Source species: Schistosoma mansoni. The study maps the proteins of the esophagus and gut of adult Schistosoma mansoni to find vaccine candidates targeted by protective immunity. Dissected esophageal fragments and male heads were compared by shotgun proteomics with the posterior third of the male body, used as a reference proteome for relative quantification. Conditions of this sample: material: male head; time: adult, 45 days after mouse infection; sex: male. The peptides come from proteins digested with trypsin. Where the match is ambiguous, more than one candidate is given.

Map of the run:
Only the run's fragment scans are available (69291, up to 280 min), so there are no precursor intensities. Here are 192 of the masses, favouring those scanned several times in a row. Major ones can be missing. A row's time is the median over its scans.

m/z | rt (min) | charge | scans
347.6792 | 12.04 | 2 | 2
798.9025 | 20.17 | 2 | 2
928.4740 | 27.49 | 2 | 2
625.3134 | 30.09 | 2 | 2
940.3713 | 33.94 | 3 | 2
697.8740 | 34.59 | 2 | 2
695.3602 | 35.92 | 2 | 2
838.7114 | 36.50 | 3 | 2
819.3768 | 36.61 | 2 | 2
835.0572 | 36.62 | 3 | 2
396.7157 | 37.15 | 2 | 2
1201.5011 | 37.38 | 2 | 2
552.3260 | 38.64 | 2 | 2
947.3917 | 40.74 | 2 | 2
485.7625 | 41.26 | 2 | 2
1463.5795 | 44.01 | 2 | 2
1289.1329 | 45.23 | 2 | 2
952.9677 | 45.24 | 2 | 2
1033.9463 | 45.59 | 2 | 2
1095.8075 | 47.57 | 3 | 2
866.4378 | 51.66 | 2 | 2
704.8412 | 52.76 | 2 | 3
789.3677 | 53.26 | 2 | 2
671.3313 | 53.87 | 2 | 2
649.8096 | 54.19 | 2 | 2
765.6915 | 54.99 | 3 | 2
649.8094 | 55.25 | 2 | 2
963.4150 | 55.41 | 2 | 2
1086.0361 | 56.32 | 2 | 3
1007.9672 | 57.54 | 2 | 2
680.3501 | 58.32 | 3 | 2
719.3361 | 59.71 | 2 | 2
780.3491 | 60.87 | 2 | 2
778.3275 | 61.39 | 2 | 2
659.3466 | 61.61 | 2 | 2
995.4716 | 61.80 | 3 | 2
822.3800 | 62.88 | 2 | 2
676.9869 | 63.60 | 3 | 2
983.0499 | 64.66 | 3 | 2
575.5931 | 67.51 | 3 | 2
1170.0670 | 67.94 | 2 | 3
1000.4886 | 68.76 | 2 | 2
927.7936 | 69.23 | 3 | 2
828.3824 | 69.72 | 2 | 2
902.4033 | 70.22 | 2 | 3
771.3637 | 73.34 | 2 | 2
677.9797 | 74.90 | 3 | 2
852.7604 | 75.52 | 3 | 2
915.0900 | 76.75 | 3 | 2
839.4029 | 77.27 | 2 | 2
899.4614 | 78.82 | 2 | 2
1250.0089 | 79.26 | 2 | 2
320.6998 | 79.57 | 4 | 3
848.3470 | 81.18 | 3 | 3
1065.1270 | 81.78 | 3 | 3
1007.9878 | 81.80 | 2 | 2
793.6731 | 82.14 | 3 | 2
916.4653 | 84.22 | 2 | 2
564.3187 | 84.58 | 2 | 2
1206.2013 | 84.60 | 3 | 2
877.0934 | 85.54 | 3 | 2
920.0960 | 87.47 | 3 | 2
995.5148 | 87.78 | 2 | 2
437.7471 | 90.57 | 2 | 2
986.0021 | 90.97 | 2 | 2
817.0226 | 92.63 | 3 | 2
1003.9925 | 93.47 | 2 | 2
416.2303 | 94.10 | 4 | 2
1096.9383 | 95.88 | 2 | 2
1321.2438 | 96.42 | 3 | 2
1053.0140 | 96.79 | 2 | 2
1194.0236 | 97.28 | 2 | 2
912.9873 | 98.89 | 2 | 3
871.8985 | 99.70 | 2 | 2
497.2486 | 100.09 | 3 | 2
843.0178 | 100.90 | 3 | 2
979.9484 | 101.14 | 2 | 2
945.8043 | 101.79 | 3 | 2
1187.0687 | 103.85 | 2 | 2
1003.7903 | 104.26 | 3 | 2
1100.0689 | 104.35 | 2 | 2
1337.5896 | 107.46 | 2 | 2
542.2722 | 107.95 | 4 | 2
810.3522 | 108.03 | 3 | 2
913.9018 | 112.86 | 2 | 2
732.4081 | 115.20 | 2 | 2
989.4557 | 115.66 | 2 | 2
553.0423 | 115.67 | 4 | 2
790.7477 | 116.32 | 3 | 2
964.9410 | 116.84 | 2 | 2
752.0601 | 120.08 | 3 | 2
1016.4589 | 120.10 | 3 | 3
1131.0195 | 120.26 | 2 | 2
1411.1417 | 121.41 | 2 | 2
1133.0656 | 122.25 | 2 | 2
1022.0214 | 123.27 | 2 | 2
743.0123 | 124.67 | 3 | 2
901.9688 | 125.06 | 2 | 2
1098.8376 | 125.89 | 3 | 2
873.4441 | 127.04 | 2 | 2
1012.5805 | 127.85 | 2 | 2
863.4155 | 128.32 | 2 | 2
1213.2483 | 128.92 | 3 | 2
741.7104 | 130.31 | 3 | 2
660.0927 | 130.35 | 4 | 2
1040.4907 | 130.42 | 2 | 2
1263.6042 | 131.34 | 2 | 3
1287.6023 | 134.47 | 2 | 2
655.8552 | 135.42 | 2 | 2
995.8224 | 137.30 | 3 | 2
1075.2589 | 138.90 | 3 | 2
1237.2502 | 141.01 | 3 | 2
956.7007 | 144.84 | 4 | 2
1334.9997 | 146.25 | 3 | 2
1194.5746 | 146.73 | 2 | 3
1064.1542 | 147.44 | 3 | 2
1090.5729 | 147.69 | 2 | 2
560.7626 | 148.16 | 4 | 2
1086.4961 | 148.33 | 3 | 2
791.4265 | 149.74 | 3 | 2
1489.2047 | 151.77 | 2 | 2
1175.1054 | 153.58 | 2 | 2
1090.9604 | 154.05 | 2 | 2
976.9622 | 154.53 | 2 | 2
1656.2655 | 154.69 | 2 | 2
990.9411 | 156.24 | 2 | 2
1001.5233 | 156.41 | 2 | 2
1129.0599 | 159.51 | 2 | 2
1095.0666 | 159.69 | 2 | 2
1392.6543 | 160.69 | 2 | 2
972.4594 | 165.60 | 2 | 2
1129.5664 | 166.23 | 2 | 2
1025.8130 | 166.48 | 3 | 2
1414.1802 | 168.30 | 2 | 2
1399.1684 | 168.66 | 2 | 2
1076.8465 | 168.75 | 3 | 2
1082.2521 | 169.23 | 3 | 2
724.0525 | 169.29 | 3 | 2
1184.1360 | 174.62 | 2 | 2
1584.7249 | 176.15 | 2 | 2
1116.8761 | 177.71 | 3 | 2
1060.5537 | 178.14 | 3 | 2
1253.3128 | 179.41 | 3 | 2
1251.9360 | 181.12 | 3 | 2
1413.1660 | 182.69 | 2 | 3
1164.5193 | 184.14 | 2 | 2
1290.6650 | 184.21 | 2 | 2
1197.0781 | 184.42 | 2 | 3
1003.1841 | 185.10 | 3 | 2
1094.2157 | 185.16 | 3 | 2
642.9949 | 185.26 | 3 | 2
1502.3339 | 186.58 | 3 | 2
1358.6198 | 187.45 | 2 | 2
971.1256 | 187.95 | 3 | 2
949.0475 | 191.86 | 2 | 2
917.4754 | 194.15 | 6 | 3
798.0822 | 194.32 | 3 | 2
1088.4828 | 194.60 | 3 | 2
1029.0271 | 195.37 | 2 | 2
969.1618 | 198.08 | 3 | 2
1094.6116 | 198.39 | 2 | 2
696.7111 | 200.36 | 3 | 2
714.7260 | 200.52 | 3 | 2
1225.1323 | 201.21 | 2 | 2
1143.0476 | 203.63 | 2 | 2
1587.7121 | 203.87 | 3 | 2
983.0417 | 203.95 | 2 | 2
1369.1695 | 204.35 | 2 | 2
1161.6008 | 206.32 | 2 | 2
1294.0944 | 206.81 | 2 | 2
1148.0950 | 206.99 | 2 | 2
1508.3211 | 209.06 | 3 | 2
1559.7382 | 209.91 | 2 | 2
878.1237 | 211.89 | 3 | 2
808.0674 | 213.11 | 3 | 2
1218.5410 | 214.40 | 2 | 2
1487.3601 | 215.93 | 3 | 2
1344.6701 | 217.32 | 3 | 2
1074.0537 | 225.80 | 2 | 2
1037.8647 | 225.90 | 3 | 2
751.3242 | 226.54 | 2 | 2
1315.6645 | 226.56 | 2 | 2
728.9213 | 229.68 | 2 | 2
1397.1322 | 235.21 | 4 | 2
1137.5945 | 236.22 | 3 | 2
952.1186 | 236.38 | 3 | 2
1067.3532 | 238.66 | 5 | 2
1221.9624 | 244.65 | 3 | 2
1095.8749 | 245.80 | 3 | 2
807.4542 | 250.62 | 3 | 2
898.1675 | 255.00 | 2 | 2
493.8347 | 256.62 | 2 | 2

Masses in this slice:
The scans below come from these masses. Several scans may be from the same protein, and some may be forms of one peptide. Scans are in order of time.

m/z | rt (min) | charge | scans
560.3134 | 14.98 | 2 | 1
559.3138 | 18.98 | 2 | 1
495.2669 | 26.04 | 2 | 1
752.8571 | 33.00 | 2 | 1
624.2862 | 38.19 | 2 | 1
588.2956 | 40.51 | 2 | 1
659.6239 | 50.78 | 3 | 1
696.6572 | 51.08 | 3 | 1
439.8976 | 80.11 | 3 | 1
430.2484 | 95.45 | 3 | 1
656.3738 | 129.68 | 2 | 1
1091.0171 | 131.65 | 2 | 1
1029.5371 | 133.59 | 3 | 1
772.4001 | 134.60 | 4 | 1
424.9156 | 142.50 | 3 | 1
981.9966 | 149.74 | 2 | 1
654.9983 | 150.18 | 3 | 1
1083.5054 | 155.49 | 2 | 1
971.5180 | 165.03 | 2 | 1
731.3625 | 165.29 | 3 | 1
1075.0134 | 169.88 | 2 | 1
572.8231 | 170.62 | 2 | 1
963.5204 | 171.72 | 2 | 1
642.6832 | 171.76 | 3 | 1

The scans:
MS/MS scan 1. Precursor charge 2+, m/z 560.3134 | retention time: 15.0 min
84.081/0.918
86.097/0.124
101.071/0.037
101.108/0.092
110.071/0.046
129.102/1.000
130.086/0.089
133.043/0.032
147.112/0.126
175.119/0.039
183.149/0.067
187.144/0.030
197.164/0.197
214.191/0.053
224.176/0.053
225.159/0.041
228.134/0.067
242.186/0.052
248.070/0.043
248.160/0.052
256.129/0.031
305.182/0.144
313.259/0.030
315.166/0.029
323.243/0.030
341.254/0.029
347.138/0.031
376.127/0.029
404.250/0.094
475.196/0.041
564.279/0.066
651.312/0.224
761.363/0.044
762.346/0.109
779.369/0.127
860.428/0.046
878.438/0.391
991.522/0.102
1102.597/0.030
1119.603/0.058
Proposed sequence: KIVQSC[Carbamidomethyl]VGTK (confident)
Source protein: T-complex protein 1 subunit gamma (A0A3Q0KEY1)
Matched peaks: 147.11: y1, 248.16: y2, 305.18: y3, 404.25: y4, 564.28: y5, 651.31: y6, 779.37: y7, 878.44: y8, 991.52: y9, 242.19: b2, 341.25: b3, 129.10: y1-H2O, 130.09: y1-NH3, 761.36: y7-H2O, 762.35: y7-NH3, 860.43: y8-H2O, 224.18: b2-H2O, 225.16: b2-NH3, 323.24: b3-H2O, 101.11: a1, 214.19: a2, 313.26: a3, 228.13: int. VQ, 248.07: int. SC[Carbamidomethyl], 315.17: int. VQS, 347.14: int. SC[Carbamidomethyl]V, 376.13: int. QSC[Carbamidomethyl], 475.20: int. VQSC[Carbamidomethyl], 84.08: imm K-NH3, 86.10: imm L/I, 101.07: imm Q, 133.04: imm C(cam)

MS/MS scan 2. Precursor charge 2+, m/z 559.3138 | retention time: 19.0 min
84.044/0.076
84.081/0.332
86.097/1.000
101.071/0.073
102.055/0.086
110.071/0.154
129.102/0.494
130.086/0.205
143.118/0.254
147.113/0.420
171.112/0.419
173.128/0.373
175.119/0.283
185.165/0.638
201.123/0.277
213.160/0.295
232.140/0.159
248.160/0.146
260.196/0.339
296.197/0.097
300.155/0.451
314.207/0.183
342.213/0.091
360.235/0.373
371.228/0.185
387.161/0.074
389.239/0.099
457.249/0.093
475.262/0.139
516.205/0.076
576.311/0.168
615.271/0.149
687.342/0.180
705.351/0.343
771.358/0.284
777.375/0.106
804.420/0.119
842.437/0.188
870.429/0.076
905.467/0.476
Proposed sequence: IVTVETDGRK (confident)
Source protein: T-complex protein 1 subunit gamma (A0A3Q0KEY1)
Matched peaks: 147.11: y1, 360.24: y3, 475.26: y4, 576.31: y5, 705.35: y6, 804.42: y7, 905.47: y8, 213.16: b2, 314.21: b3, 129.10: y1-H2O, 130.09: y1-NH3, 457.25: y4-H2O, 687.34: y6-H2O, 296.20: b3-H2O, 185.17: a2, 173.13: int. VT-CO, 201.12: int. VT, 84.04: imm E-H2O, 84.08: imm K-NH3, 86.10: imm L/I, 102.06: imm E

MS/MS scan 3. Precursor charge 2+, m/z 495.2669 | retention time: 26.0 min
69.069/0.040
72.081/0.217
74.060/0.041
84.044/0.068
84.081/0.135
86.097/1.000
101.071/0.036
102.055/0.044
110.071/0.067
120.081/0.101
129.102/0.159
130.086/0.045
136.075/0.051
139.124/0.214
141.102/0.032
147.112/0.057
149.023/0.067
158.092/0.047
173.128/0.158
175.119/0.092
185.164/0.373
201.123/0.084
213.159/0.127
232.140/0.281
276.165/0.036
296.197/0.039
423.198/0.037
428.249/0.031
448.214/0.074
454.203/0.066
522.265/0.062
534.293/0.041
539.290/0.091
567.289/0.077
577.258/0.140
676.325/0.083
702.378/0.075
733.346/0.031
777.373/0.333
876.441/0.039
Relative to scan 2, this peptide measures about 128.09 Da lighter. The peaks in common include scan 2's b2. Moved by the same mass: that scan's y3 to 232.14 (y2 here), y5 to 448.21 (y4 here), y6 to 577.26 (y5 here), y7 to 676.33 (y6 here), y8 to 777.37 (y7 here).
Proposed sequence: IVTVETDGR (confident)
Source protein: T-complex protein 1 subunit gamma (A0A3Q0KEY1)
Matched peaks: 175.12: y1, 232.14: y2, 448.21: y4, 577.26: y5, 676.33: y6, 777.37: y7, 876.44: y8, 213.16: b2, 158.09: y1-NH3, 296.20: b3-H2O, 185.16: a2, 173.13: int. VT-CO, 201.12: int. VT, 72.08: imm V, 74.06: imm T, 84.04: imm E-H2O, 86.10: imm L/I, 102.06: imm E

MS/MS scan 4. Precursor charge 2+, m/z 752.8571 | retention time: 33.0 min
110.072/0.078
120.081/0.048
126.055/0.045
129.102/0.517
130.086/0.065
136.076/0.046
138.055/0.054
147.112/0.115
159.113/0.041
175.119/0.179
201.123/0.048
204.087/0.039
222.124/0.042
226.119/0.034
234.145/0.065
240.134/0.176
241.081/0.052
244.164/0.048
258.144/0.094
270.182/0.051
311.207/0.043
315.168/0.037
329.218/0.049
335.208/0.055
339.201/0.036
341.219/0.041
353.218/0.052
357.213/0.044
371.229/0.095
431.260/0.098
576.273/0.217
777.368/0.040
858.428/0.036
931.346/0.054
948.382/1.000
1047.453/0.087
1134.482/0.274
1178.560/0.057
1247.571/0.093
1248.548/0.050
Proposed sequence: EKLSVPC[Carbamidomethyl]DASNER (confident)
Source protein: T-complex protein 1 subunit gamma (A0A3Q0KEY1)
Matched peaks: 175.12: y1, 576.27: y5, 948.38: y8, 1047.45: y9, 1134.48: y10, 1247.57: y11, 258.14: b2, 371.23: b3, 240.13: b2-H2O, 353.22: b3-H2O, 201.12: int. LS, 311.21: int. KLS-H2O, 329.22: int. KLS

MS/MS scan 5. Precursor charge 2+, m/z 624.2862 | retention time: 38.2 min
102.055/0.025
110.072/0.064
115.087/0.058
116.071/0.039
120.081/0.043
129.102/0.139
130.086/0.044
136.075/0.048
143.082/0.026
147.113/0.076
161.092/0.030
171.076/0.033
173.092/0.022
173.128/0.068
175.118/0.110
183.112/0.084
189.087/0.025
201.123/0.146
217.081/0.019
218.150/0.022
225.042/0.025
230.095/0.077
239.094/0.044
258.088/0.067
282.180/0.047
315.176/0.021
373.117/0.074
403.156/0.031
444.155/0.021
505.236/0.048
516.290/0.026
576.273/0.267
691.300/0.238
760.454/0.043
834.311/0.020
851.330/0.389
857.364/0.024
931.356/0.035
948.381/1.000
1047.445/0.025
Against scan 4, the neutral mass is about 257.14 Da lighter. Shared peaks include that scan's y1, y5, y8 and y9.
Proposed sequence: LSVPC[Carbamidomethyl]DASNER (confident)
Source protein: T-complex protein 1 subunit gamma (A0A3Q0KEY1)
Matched peaks: 175.12: y1, 505.24: y4, 576.27: y5, 691.30: y6, 851.33: y7, 948.38: y8, 1047.45: y9, 201.12: b2, 834.31: y7-NH3, 931.36: y8-NH3, 183.11: b2-H2O, 282.18: b3-H2O, 173.13: a2, 230.10: int. PC[Carbamidomethyl]-CO, 258.09: int. PC[Carbamidomethyl], 373.12: int. PC[Carbamidomethyl]D, 444.16: int. PC[Carbamidomethyl]DA, 102.06: imm E

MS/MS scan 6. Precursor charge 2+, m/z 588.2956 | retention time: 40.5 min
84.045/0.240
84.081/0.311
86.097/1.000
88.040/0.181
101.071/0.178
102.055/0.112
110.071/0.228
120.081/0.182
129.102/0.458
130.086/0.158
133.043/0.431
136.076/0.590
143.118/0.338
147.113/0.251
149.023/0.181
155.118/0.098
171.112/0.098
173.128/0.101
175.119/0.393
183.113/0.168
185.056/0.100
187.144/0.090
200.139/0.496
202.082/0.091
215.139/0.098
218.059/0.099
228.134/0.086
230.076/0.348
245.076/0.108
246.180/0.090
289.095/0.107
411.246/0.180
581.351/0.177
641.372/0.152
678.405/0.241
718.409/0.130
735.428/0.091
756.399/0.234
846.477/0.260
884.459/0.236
Proposed sequence: NLQDAM[Oxidation]NVVR (tentative)
Source protein: T-complex protein 1 subunit gamma (A0A3Q0KEY1), if the peptide is right
Matched peaks: 175.12: y1, 228.13: b2, 641.37: y6-CH4SO, 756.40: y7-CH4SO, 884.46: y8-CH4SO, 200.14: a2, 84.05: imm Q-NH3, 86.10: imm L/I, 88.04: imm D, 101.07: imm Q

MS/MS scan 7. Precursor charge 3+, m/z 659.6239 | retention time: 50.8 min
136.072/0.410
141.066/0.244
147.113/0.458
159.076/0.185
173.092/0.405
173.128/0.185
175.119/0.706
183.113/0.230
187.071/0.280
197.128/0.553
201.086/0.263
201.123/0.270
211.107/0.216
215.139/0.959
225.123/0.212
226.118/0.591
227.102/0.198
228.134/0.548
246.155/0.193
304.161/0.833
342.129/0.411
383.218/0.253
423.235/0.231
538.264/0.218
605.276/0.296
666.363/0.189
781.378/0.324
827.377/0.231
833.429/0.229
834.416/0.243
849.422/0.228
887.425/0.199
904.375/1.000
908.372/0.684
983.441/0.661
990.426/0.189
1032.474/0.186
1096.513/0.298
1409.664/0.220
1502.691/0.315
Proposed sequence: GESQTTM[Oxidation]ELSDDKDFTR picked at isotope +1 (confident)
Source protein: T-complex protein 1 subunit gamma (A0A3Q0KEY1)
Matched peaks: 175.12: y1, 423.24: y3, 538.26: y4, 666.36: y5, 781.38: y6, 983.44: y8, 1096.51: y9, 187.07: b2, 159.08: a2

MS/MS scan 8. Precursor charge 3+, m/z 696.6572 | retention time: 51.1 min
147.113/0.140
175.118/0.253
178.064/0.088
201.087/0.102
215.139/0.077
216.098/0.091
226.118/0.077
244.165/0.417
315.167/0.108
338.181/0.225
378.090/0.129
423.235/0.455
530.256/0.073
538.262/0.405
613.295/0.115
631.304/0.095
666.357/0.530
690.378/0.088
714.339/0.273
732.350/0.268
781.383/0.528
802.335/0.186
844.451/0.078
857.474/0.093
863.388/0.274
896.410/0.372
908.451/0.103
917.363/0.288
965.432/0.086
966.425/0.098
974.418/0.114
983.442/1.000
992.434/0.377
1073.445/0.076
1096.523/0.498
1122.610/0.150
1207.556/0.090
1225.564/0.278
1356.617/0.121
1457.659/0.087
Proposed sequence: KGESQTTMELSDDKDFTR (confident)
Source protein: T-complex protein 1 subunit gamma (A0A3Q0KEY1)
Matched peaks: 175.12: y1, 423.24: y3, 538.26: y4, 666.36: y5, 781.38: y6, 896.41: y7, 983.44: y8, 1096.52: y9, 1225.56: y10, 1356.62: y11, 1457.66: y12, 315.17: b3, 530.26: b5, 631.30: b6, 732.35: b7, 863.39: b8, 992.43: b9, 965.43: y8-H2O, 1207.56: y10-H2O, 714.34: b7-H2O, 974.42: b9-H2O, 216.10: int. SQ

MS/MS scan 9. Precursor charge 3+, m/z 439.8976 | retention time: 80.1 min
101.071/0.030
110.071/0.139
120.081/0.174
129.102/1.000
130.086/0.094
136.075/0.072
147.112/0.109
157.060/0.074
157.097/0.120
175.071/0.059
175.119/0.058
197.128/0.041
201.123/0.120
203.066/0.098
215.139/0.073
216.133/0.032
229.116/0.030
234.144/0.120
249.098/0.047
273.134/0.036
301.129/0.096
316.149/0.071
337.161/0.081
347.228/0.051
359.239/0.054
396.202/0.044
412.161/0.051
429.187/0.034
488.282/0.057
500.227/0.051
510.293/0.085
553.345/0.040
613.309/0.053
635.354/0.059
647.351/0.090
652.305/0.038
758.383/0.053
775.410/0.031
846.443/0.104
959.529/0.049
Proposed sequence: GVSDLAQHYLSK (confident)
Source protein: T-complex protein 1 subunit gamma (A0A3Q0KEY1)
Matched peaks: 147.11: y1, 234.14: y2, 347.23: y3, 510.29: y4, 647.35: y5, 775.41: y6, 846.44: y7, 959.53: y8, 157.10: b2, 130.09: y1-NH3, 758.38: y6-NH3, 129.10: a2, 216.13: a3, 175.07: int. SD-CO, 201.12: int. LS, 203.07: int. SD, 229.12: int. DL, 273.13: int. HY-CO, 301.13: int. HY, 316.15: int. SDL, 337.16: int. AQH, 429.19: int. QHY, 500.23: int. AQHY, 101.07: imm Q, 110.07: imm H, 136.08: imm Y

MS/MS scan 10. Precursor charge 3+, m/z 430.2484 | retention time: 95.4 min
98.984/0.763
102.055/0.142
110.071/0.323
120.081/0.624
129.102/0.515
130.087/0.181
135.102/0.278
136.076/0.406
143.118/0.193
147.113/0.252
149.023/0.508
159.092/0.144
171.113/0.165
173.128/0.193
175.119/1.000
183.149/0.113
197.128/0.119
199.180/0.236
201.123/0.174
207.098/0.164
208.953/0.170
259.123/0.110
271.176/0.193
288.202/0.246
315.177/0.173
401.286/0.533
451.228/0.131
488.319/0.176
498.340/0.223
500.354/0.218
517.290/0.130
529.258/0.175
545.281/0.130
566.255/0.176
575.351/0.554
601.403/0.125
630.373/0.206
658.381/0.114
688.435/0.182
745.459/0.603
Proposed sequence: KGLDDM[Oxidation]LVLLR (confident)
Source protein: T-complex protein 1 subunit gamma (A0A3Q0KEY1)
Matched peaks: 175.12: y1, 288.20: y2, 401.29: y3, 500.35: y4, 529.26: b5, 271.18: y2-NH3
Further peaks fit a co-eluting peptide: LGLSSLIR [z=2] - 171.11: b2, 488.32: y4, 575.35: y5, 688.44: y6, 745.46: y7

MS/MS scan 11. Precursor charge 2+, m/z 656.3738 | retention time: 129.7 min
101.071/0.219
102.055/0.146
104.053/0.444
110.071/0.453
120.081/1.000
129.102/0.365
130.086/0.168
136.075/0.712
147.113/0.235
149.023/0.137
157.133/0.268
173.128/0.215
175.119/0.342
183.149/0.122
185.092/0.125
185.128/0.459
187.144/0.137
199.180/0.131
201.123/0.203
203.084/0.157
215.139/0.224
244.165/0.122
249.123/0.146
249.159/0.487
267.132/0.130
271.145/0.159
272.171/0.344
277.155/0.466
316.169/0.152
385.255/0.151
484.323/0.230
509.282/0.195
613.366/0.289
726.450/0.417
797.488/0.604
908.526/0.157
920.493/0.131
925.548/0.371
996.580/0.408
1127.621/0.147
Proposed sequence: LAMAQALEVIPR (confident)
Source protein: T-complex protein 1 subunit gamma (A0A3Q0KEY1)
Matched peaks: 175.12: y1, 272.17: y2, 385.26: y3, 484.32: y4, 613.37: y5, 726.45: y6, 797.49: y7, 925.55: y8, 996.58: y9, 1127.62: y10, 185.13: b2, 316.17: b3, 908.53: y8-NH3, 157.13: a2, 203.08: int. AM, 101.07: imm Q, 102.06: imm E, 104.05: imm M

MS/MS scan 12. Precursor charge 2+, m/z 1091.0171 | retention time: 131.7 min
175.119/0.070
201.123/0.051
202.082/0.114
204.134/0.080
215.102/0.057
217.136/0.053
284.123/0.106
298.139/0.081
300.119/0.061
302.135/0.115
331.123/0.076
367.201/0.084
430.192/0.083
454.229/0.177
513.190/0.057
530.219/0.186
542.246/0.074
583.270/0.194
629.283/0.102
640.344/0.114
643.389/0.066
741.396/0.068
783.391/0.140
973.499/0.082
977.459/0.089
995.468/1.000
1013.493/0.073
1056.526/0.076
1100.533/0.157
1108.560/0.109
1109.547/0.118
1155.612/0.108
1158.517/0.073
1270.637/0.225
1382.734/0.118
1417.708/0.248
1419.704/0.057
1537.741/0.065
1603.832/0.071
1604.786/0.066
Proposed sequence: NSEQAIDSNIIPDSIESYGK picked at isotope +1 (fairly confident)
Source protein: MICOS complex subunit MIC60 (A0A3Q0KGG3)
Matched peaks: 204.13: y2, 367.20: y3, 454.23: y4, 583.27: y5, 783.39: y7, 995.47: y9, 1108.56: y10, 1537.74: y14, 202.08: b2, 331.12: b3, 530.22: b5, 977.46: y9-H2O, 513.19: b5-NH3, 201.12: int. SI, 300.12: int. PDS, 430.19: int. IDSN, 542.25: int. PDSIE, 629.28: int. PDSIES

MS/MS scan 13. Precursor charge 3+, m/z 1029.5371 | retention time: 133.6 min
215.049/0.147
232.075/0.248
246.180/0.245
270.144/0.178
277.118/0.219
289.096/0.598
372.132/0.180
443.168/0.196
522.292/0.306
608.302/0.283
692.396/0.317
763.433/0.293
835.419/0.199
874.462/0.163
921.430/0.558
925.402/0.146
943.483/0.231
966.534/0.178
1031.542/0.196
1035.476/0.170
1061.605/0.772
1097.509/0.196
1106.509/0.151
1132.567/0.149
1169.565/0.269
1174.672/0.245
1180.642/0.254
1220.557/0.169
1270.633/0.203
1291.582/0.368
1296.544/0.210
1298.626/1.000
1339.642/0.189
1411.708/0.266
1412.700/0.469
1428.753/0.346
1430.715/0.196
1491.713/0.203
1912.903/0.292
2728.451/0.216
Proposed sequence: AC[Carbamidomethyl]GATIVNRPEEIKEEDIGIQAGLFEVK (fairly confident)
Source protein: T-complex protein 1 subunit gamma (A0A3Q0KEY1)
Matched peaks: 246.18: y2, 522.29: y4, 692.40: y6, 763.43: y7, 1061.61: y10, 1174.67: y11, 232.08: b2, 289.10: b3, 943.48: b9, 1169.57: b11, 1298.63: b12, 1411.71: b13, 1912.90: b17, 874.46: y8-NH3, 443.17: b5-H2O, 1412.70: b26-NH3^2, 277.12: int. FE

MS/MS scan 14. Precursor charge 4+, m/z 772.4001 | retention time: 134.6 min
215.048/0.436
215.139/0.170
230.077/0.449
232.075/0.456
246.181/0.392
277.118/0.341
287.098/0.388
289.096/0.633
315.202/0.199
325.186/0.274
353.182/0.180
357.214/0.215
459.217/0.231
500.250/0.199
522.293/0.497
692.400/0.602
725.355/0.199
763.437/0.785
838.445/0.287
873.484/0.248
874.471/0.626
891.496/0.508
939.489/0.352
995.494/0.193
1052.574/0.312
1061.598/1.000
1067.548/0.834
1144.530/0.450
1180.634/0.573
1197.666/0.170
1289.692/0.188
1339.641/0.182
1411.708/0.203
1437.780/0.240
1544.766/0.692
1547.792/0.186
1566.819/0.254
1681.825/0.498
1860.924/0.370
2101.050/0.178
The same neutral mass as scan 13, in a different charge state. Recurring here: that scan's b2, b3, b13, y2, y4, y6, y7 and y10.
Proposed sequence: AC[Carbamidomethyl]GATIVNRPEEIKEEDIGIQAGLFEVK (fairly confident)
Source protein: T-complex protein 1 subunit gamma (A0A3Q0KEY1)
Matched peaks: 246.18: y2, 522.29: y4, 692.40: y6, 763.44: y7, 891.50: y8, 1061.60: y10, 1289.69: y12, 1547.79: y14, 838.45: y15^2, 232.08: b2, 289.10: b3, 1411.71: b13, 357.21: y3-H2O, 873.48: y8-H2O, 874.47: y8-NH3, 215.14: int. TI, 277.12: int. FE

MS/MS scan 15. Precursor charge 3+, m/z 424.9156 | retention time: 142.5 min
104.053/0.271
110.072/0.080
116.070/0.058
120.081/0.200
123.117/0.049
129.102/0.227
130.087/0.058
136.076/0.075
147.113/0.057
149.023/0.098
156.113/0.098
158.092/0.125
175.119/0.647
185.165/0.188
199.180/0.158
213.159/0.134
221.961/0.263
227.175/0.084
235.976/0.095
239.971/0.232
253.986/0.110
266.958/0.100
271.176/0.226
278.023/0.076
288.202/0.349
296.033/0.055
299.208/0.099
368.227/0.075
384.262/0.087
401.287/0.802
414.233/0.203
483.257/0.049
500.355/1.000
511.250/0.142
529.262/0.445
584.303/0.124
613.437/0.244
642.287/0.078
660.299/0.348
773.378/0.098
Compared with scan 10, the neutral mass is about 16.00 Da lighter. The peaks in common include that scan's b5, y1, y2, y3 and y4.
Proposed sequence: KGLDDMLVLLR (confident)
Source protein: T-complex protein 1 subunit gamma (A0A3Q0KEY1)
Matched peaks: 175.12: y1, 288.20: y2, 401.29: y3, 500.36: y4, 613.44: y5, 299.21: b3, 414.23: b4, 529.26: b5, 660.30: b6, 773.38: b7, 158.09: y1-NH3, 271.18: y2-NH3, 384.26: y3-NH3, 511.25: b5-H2O, 642.29: b6-H2O, 185.17: int. LV-CO, 199.18: int. LL-CO, 213.16: int. LV, 227.18: int. LL, 104.05: imm M

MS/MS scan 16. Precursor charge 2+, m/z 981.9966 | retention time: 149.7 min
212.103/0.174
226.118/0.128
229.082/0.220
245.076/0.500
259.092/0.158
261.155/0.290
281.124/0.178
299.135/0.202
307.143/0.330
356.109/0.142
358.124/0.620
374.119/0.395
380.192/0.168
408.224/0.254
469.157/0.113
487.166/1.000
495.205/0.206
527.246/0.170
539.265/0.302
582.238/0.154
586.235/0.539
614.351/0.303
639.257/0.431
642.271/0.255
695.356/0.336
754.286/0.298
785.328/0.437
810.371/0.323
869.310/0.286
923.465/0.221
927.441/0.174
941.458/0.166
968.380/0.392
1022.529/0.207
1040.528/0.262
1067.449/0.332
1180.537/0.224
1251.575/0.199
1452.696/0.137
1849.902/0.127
Proposed sequence: IPGGSVEDSVVLDGVMFNK (confident)
Source protein: T-complex protein 1 subunit gamma (A0A3Q0KEY1)
Matched peaks: 261.16: y2, 408.22: y3, 539.27: y4, 695.36: y6, 810.37: y7, 923.47: y8, 1022.53: y9, 1452.70: y13, 1849.90: y18, 941.46: b10, 1040.53: b11, 212.10: int. PGG, 299.14: int. PGGS, 527.25: int. PGGSVE

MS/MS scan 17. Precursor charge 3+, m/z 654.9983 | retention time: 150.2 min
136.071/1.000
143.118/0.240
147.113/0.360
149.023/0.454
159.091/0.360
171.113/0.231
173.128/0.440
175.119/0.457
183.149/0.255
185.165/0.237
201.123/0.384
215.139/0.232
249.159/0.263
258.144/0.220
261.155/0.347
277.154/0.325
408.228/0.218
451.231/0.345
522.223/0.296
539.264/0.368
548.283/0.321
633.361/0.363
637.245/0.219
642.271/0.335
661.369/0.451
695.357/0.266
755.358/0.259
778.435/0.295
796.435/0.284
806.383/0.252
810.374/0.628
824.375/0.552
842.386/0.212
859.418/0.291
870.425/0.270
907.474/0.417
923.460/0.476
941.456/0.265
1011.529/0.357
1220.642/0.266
The same neutral mass as scan 16, at another charge and at about the same time. Shared peaks include scan 16's b10, y2, y3, y4, y6, y7 and y8.
Proposed sequence: IPGGSVEDSVVLDGVMFNK (confident)
Source protein: T-complex protein 1 subunit gamma (A0A3Q0KEY1)
Matched peaks: 147.11: y1, 261.16: y2, 408.23: y3, 539.26: y4, 695.36: y6, 810.37: y7, 923.46: y8, 755.36: b8, 842.39: b9, 941.46: b10, 824.38: b9-H2O, 183.15: a2

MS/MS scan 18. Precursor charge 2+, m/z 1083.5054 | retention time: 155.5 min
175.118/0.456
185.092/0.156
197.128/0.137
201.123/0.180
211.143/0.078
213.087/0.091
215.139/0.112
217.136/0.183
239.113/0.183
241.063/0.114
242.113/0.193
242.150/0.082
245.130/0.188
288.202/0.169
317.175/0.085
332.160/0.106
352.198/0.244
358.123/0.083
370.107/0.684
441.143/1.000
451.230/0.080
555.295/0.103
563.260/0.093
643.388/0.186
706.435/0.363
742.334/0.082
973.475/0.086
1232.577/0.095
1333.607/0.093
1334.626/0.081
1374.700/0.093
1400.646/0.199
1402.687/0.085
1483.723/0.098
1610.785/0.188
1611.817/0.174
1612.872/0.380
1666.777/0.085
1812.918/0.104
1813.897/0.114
Proposed sequence: MLMDPM[Oxidation]GGIVMTN[Deamidated]DGNAILR (tentative); MLM[Oxidation]DPMGGIVMTN[Deamidated]DGNAILR (doubtful)
The fragments leave the site open.
Source protein: T-complex protein 1 subunit gamma (A0A3Q0KEY1), if the peptide is right
Matched peaks under the best match: 175.12: y1, 288.20: y2, 643.39: y6, 1374.70: y13, 245.13: b2, 1611.82: y16-CH4SO, 217.14: a2

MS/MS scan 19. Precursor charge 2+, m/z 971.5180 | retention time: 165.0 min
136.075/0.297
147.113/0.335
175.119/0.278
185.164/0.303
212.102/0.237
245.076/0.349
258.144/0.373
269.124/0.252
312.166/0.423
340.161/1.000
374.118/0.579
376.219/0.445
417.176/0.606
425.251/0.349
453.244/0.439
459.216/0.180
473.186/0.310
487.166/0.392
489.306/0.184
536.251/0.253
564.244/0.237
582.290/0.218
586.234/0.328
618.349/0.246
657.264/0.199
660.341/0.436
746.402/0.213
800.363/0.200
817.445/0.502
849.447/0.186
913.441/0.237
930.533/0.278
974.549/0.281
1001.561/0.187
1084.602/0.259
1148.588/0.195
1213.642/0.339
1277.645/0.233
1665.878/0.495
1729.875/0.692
Proposed sequence: LVPGGGAIEM[Oxidation]ALAQELTQK (confident)
Source protein: T-complex protein 1 subunit gamma (A0A3Q0KEY1)
Matched peaks: 147.11: y1, 376.22: y3, 489.31: y4, 618.35: y5, 746.40: y6, 817.45: y7, 930.53: y8, 1001.56: y9, 1148.59: y10, 1277.65: y11, 1729.88: y17, 258.14: y2-NH3, 1084.60: y10-CH4SO, 1213.64: y11-CH4SO, 1665.88: y17-CH4SO, 185.16: a2, 212.10: int. PGG, 269.12: int. PGGG, 340.16: int. PGGGA, 453.24: int. PGGGAI

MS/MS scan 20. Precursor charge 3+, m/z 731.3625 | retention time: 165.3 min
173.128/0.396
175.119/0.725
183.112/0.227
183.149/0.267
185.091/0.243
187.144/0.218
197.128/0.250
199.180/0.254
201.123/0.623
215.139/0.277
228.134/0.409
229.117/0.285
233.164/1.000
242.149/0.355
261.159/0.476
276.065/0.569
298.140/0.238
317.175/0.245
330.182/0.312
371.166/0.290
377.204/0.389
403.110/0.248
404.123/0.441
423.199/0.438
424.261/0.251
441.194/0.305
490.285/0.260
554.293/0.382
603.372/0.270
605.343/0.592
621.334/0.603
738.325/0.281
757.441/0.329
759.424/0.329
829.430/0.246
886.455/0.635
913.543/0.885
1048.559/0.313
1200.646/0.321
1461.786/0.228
Proposed sequence: EMC[Carbamidomethyl]DQIIQFNPNVLITEK (tentative)
Source protein: T-complex protein 1 subunit gamma (A0A3Q0KEY1), if the peptide is right
Matched peaks: 377.20: y3, 490.29: y4, 603.37: y5, 913.54: y8, 403.11: b3-H2O

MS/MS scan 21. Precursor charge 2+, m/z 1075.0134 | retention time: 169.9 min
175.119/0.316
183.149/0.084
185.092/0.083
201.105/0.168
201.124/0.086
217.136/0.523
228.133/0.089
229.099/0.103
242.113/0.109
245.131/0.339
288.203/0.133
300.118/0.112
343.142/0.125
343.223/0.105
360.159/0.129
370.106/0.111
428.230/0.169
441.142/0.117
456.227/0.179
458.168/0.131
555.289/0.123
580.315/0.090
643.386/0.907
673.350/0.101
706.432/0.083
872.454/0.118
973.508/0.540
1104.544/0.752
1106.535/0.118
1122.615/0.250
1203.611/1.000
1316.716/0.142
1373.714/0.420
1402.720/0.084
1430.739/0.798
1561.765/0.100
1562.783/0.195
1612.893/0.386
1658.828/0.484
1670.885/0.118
Proposed sequence: MLMDPMGGIVMTNDGNAILR (confident)
Source protein: T-complex protein 1 subunit gamma (A0A3Q0KEY1)
Matched peaks: 175.12: y1, 288.20: y2, 643.39: y6, 872.45: y8, 973.51: y9, 1104.54: y10, 1203.61: y11, 1373.71: y13, 1430.74: y14, 1561.77: y15, 1658.83: y16, 245.13: b2, 217.14: a2, 201.11: int. PM-CO, 228.13: int. GGI, 229.10: int. PM, 343.14: int. PMGG, 360.16: int. LMD, 456.23: int. PMGGI

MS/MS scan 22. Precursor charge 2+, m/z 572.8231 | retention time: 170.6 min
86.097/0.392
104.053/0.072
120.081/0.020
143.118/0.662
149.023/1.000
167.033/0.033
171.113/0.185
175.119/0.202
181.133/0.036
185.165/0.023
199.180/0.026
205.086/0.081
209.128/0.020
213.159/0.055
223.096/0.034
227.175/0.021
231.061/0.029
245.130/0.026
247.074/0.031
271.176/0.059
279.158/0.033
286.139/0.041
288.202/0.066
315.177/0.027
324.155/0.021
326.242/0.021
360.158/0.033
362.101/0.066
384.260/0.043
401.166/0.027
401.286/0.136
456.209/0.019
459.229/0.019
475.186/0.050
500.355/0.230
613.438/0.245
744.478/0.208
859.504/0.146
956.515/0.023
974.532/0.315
Against scan 15, the neutral mass is about 128.09 Da lighter. Shared peaks include that scan's y1, y2, y3, y4 and y5. Moved by the same mass: that scan's b3 to 171.11 (b2 here), b4 to 286.14 (b3 here), b5 to 401.17 (b4 here).
Proposed sequence: GLDDMLVLLR (confident)
Source protein: T-complex protein 1 subunit gamma (A0A3Q0KEY1)
Matched peaks: 175.12: y1, 288.20: y2, 401.29: y3, 500.36: y4, 613.44: y5, 744.48: y6, 859.50: y7, 974.53: y8, 171.11: b2, 286.14: b3, 401.17: b4, 271.18: y2-NH3, 384.26: y3-NH3, 956.52: y8-H2O, 143.12: a2, 185.17: int. LV-CO, 199.18: int. LL-CO, 213.16: int. LV, 227.18: int. LL, 231.06: int. DD, 245.13: int. ML, 247.07: int. DM, 326.24: int. LVL, 360.16: int. DML, 362.10: int. DDM, 459.23: int. DMLV, 475.19: int. LDDM, 86.10: imm L/I, 104.05: imm M

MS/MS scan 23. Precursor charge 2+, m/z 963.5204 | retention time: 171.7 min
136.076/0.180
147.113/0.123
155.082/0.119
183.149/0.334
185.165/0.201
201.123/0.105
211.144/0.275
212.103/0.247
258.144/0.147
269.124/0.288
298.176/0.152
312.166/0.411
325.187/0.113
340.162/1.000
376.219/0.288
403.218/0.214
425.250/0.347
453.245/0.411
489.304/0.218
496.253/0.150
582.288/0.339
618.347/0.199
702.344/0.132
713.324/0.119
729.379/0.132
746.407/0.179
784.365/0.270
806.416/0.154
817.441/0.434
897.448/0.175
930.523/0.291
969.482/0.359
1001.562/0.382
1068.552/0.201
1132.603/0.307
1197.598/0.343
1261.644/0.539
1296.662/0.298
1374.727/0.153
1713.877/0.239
Relative to scan 19, the neutral mass is about 16.00 Da lighter. Recurring here: that scan's y1, y3, y4, y5, y6, y7, y8 and y9. Moved by the same mass: that scan's y10 to 1132.60, y11 to 1261.64, y17 to 1713.88.
Proposed sequence: LVPGGGAIEMALAQELTQK (confident)
Source protein: T-complex protein 1 subunit gamma (A0A3Q0KEY1)
Matched peaks: 147.11: y1, 376.22: y3, 489.30: y4, 618.35: y5, 746.41: y6, 817.44: y7, 930.52: y8, 1001.56: y9, 1132.60: y10, 1261.64: y11, 1374.73: y12, 1713.88: y17, 258.14: y2-NH3, 729.38: y6-NH3, 185.17: a2, 212.10: int. PGG, 269.12: int. PGGG, 340.16: int. PGGGA, 453.25: int. PGGGAI

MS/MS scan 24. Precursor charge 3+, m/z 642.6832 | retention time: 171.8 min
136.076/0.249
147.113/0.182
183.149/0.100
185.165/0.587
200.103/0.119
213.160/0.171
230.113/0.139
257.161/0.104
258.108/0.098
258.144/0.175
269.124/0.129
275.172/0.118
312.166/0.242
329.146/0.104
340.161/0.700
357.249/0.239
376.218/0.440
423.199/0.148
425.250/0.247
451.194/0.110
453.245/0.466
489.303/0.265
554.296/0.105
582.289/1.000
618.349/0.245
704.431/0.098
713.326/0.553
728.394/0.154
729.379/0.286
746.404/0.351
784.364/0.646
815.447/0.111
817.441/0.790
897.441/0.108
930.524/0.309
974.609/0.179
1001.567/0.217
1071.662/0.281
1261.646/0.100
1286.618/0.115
Same neutral mass as scan 23, in a different charge state and at about the same time. The peaks in common include scan 23's y3, y4, y5, y6, y7, y8, y9 and y11.
Proposed sequence: LVPGGGAIEMALAQELTQK (confident)
Source protein: T-complex protein 1 subunit gamma (A0A3Q0KEY1)
Matched peaks: 147.11: y1, 275.17: y2, 376.22: y3, 489.30: y4, 618.35: y5, 746.40: y6, 817.44: y7, 930.52: y8, 1001.57: y9, 1261.65: y11, 213.16: b2, 257.16: y2-H2O, 258.14: y2-NH3, 728.39: y6-H2O, 729.38: y6-NH3, 185.17: a2, 200.10: int. AQ, 230.11: int. TQ, 258.11: int. QE, 269.12: int. PGGG, 329.15: int. AQE, 340.16: int. PGGGA, 453.25: int. PGGGAI

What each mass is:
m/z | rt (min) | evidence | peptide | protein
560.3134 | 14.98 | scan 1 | KIVQSC[Carbamidomethyl]VGTK | T-complex protein 1 subunit gamma (A0A3Q0KEY1)
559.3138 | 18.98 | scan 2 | IVTVETDGRK | T-complex protein 1 subunit gamma (A0A3Q0KEY1)
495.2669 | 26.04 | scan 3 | IVTVETDGR | T-complex protein 1 subunit gamma (A0A3Q0KEY1)
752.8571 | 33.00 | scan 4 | EKLSVPC[Carbamidomethyl]DASNER | T-complex protein 1 subunit gamma (A0A3Q0KEY1)
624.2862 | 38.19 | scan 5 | LSVPC[Carbamidomethyl]DASNER | T-complex protein 1 subunit gamma (A0A3Q0KEY1)
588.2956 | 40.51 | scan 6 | NLQDAM[Oxidation]NVVR (uncertain) | T-complex protein 1 subunit gamma (A0A3Q0KEY1), if the peptide is right
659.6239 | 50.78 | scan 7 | GESQTTM[Oxidation]ELSDDKDFTR picked at isotope +1 | T-complex protein 1 subunit gamma (A0A3Q0KEY1)
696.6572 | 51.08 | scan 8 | KGESQTTMELSDDKDFTR | T-complex protein 1 subunit gamma (A0A3Q0KEY1)
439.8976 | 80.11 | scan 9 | GVSDLAQHYLSK | T-complex protein 1 subunit gamma (A0A3Q0KEY1)
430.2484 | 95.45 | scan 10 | KGLDDM[Oxidation]LVLLR | T-complex protein 1 subunit gamma (A0A3Q0KEY1)
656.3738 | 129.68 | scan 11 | LAMAQALEVIPR | T-complex protein 1 subunit gamma (A0A3Q0KEY1)
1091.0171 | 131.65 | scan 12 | NSEQAIDSNIIPDSIESYGK picked at isotope +1 | MICOS complex subunit MIC60 (A0A3Q0KGG3)
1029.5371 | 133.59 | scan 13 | AC[Carbamidomethyl]GATIVNRPEEIKEEDIGIQAGLFEVK | T-complex protein 1 subunit gamma (A0A3Q0KEY1)
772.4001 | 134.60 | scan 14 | AC[Carbamidomethyl]GATIVNRPEEIKEEDIGIQAGLFEVK | T-complex protein 1 subunit gamma (A0A3Q0KEY1)
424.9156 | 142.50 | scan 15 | KGLDDMLVLLR | T-complex protein 1 subunit gamma (A0A3Q0KEY1)
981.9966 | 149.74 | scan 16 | IPGGSVEDSVVLDGVMFNK | T-complex protein 1 subunit gamma (A0A3Q0KEY1)
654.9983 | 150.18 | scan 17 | IPGGSVEDSVVLDGVMFNK | T-complex protein 1 subunit gamma (A0A3Q0KEY1)
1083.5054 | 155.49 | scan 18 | MLMDPM[Oxidation]GGIVMTN[Deamidated]DGNAILR (only a guess) | T-complex protein 1 subunit gamma (A0A3Q0KEY1), if the peptide is right
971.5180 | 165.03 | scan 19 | LVPGGGAIEM[Oxidation]ALAQELTQK | T-complex protein 1 subunit gamma (A0A3Q0KEY1)
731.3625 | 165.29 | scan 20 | EMC[Carbamidomethyl]DQIIQFNPNVLITEK (uncertain) | T-complex protein 1 subunit gamma (A0A3Q0KEY1), if the peptide is right
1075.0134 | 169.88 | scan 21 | MLMDPMGGIVMTNDGNAILR | T-complex protein 1 subunit gamma (A0A3Q0KEY1)
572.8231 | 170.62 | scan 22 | GLDDMLVLLR | T-complex protein 1 subunit gamma (A0A3Q0KEY1)
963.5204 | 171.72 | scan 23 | LVPGGGAIEMALAQELTQK | T-complex protein 1 subunit gamma (A0A3Q0KEY1)
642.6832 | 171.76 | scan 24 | LVPGGGAIEMALAQELTQK | T-complex protein 1 subunit gamma (A0A3Q0KEY1)

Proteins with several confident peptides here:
- Scans 1, 2, 3, 4, 5, 7, 8, 9, 10, 11, 13, 14, 15, 16, 17, 19, 21, 22, 23 and 24: 15 peptides of T-complex protein 1 subunit gamma (A0A3Q0KEY1). These scans cover residues 49-68, 128-151, 155-164, 183-192, 208-226, 253-270, 299-310, 330-357, 411-429 and 443-454 of its 548 residues. Scans 6, 18 and 20 may belong here too.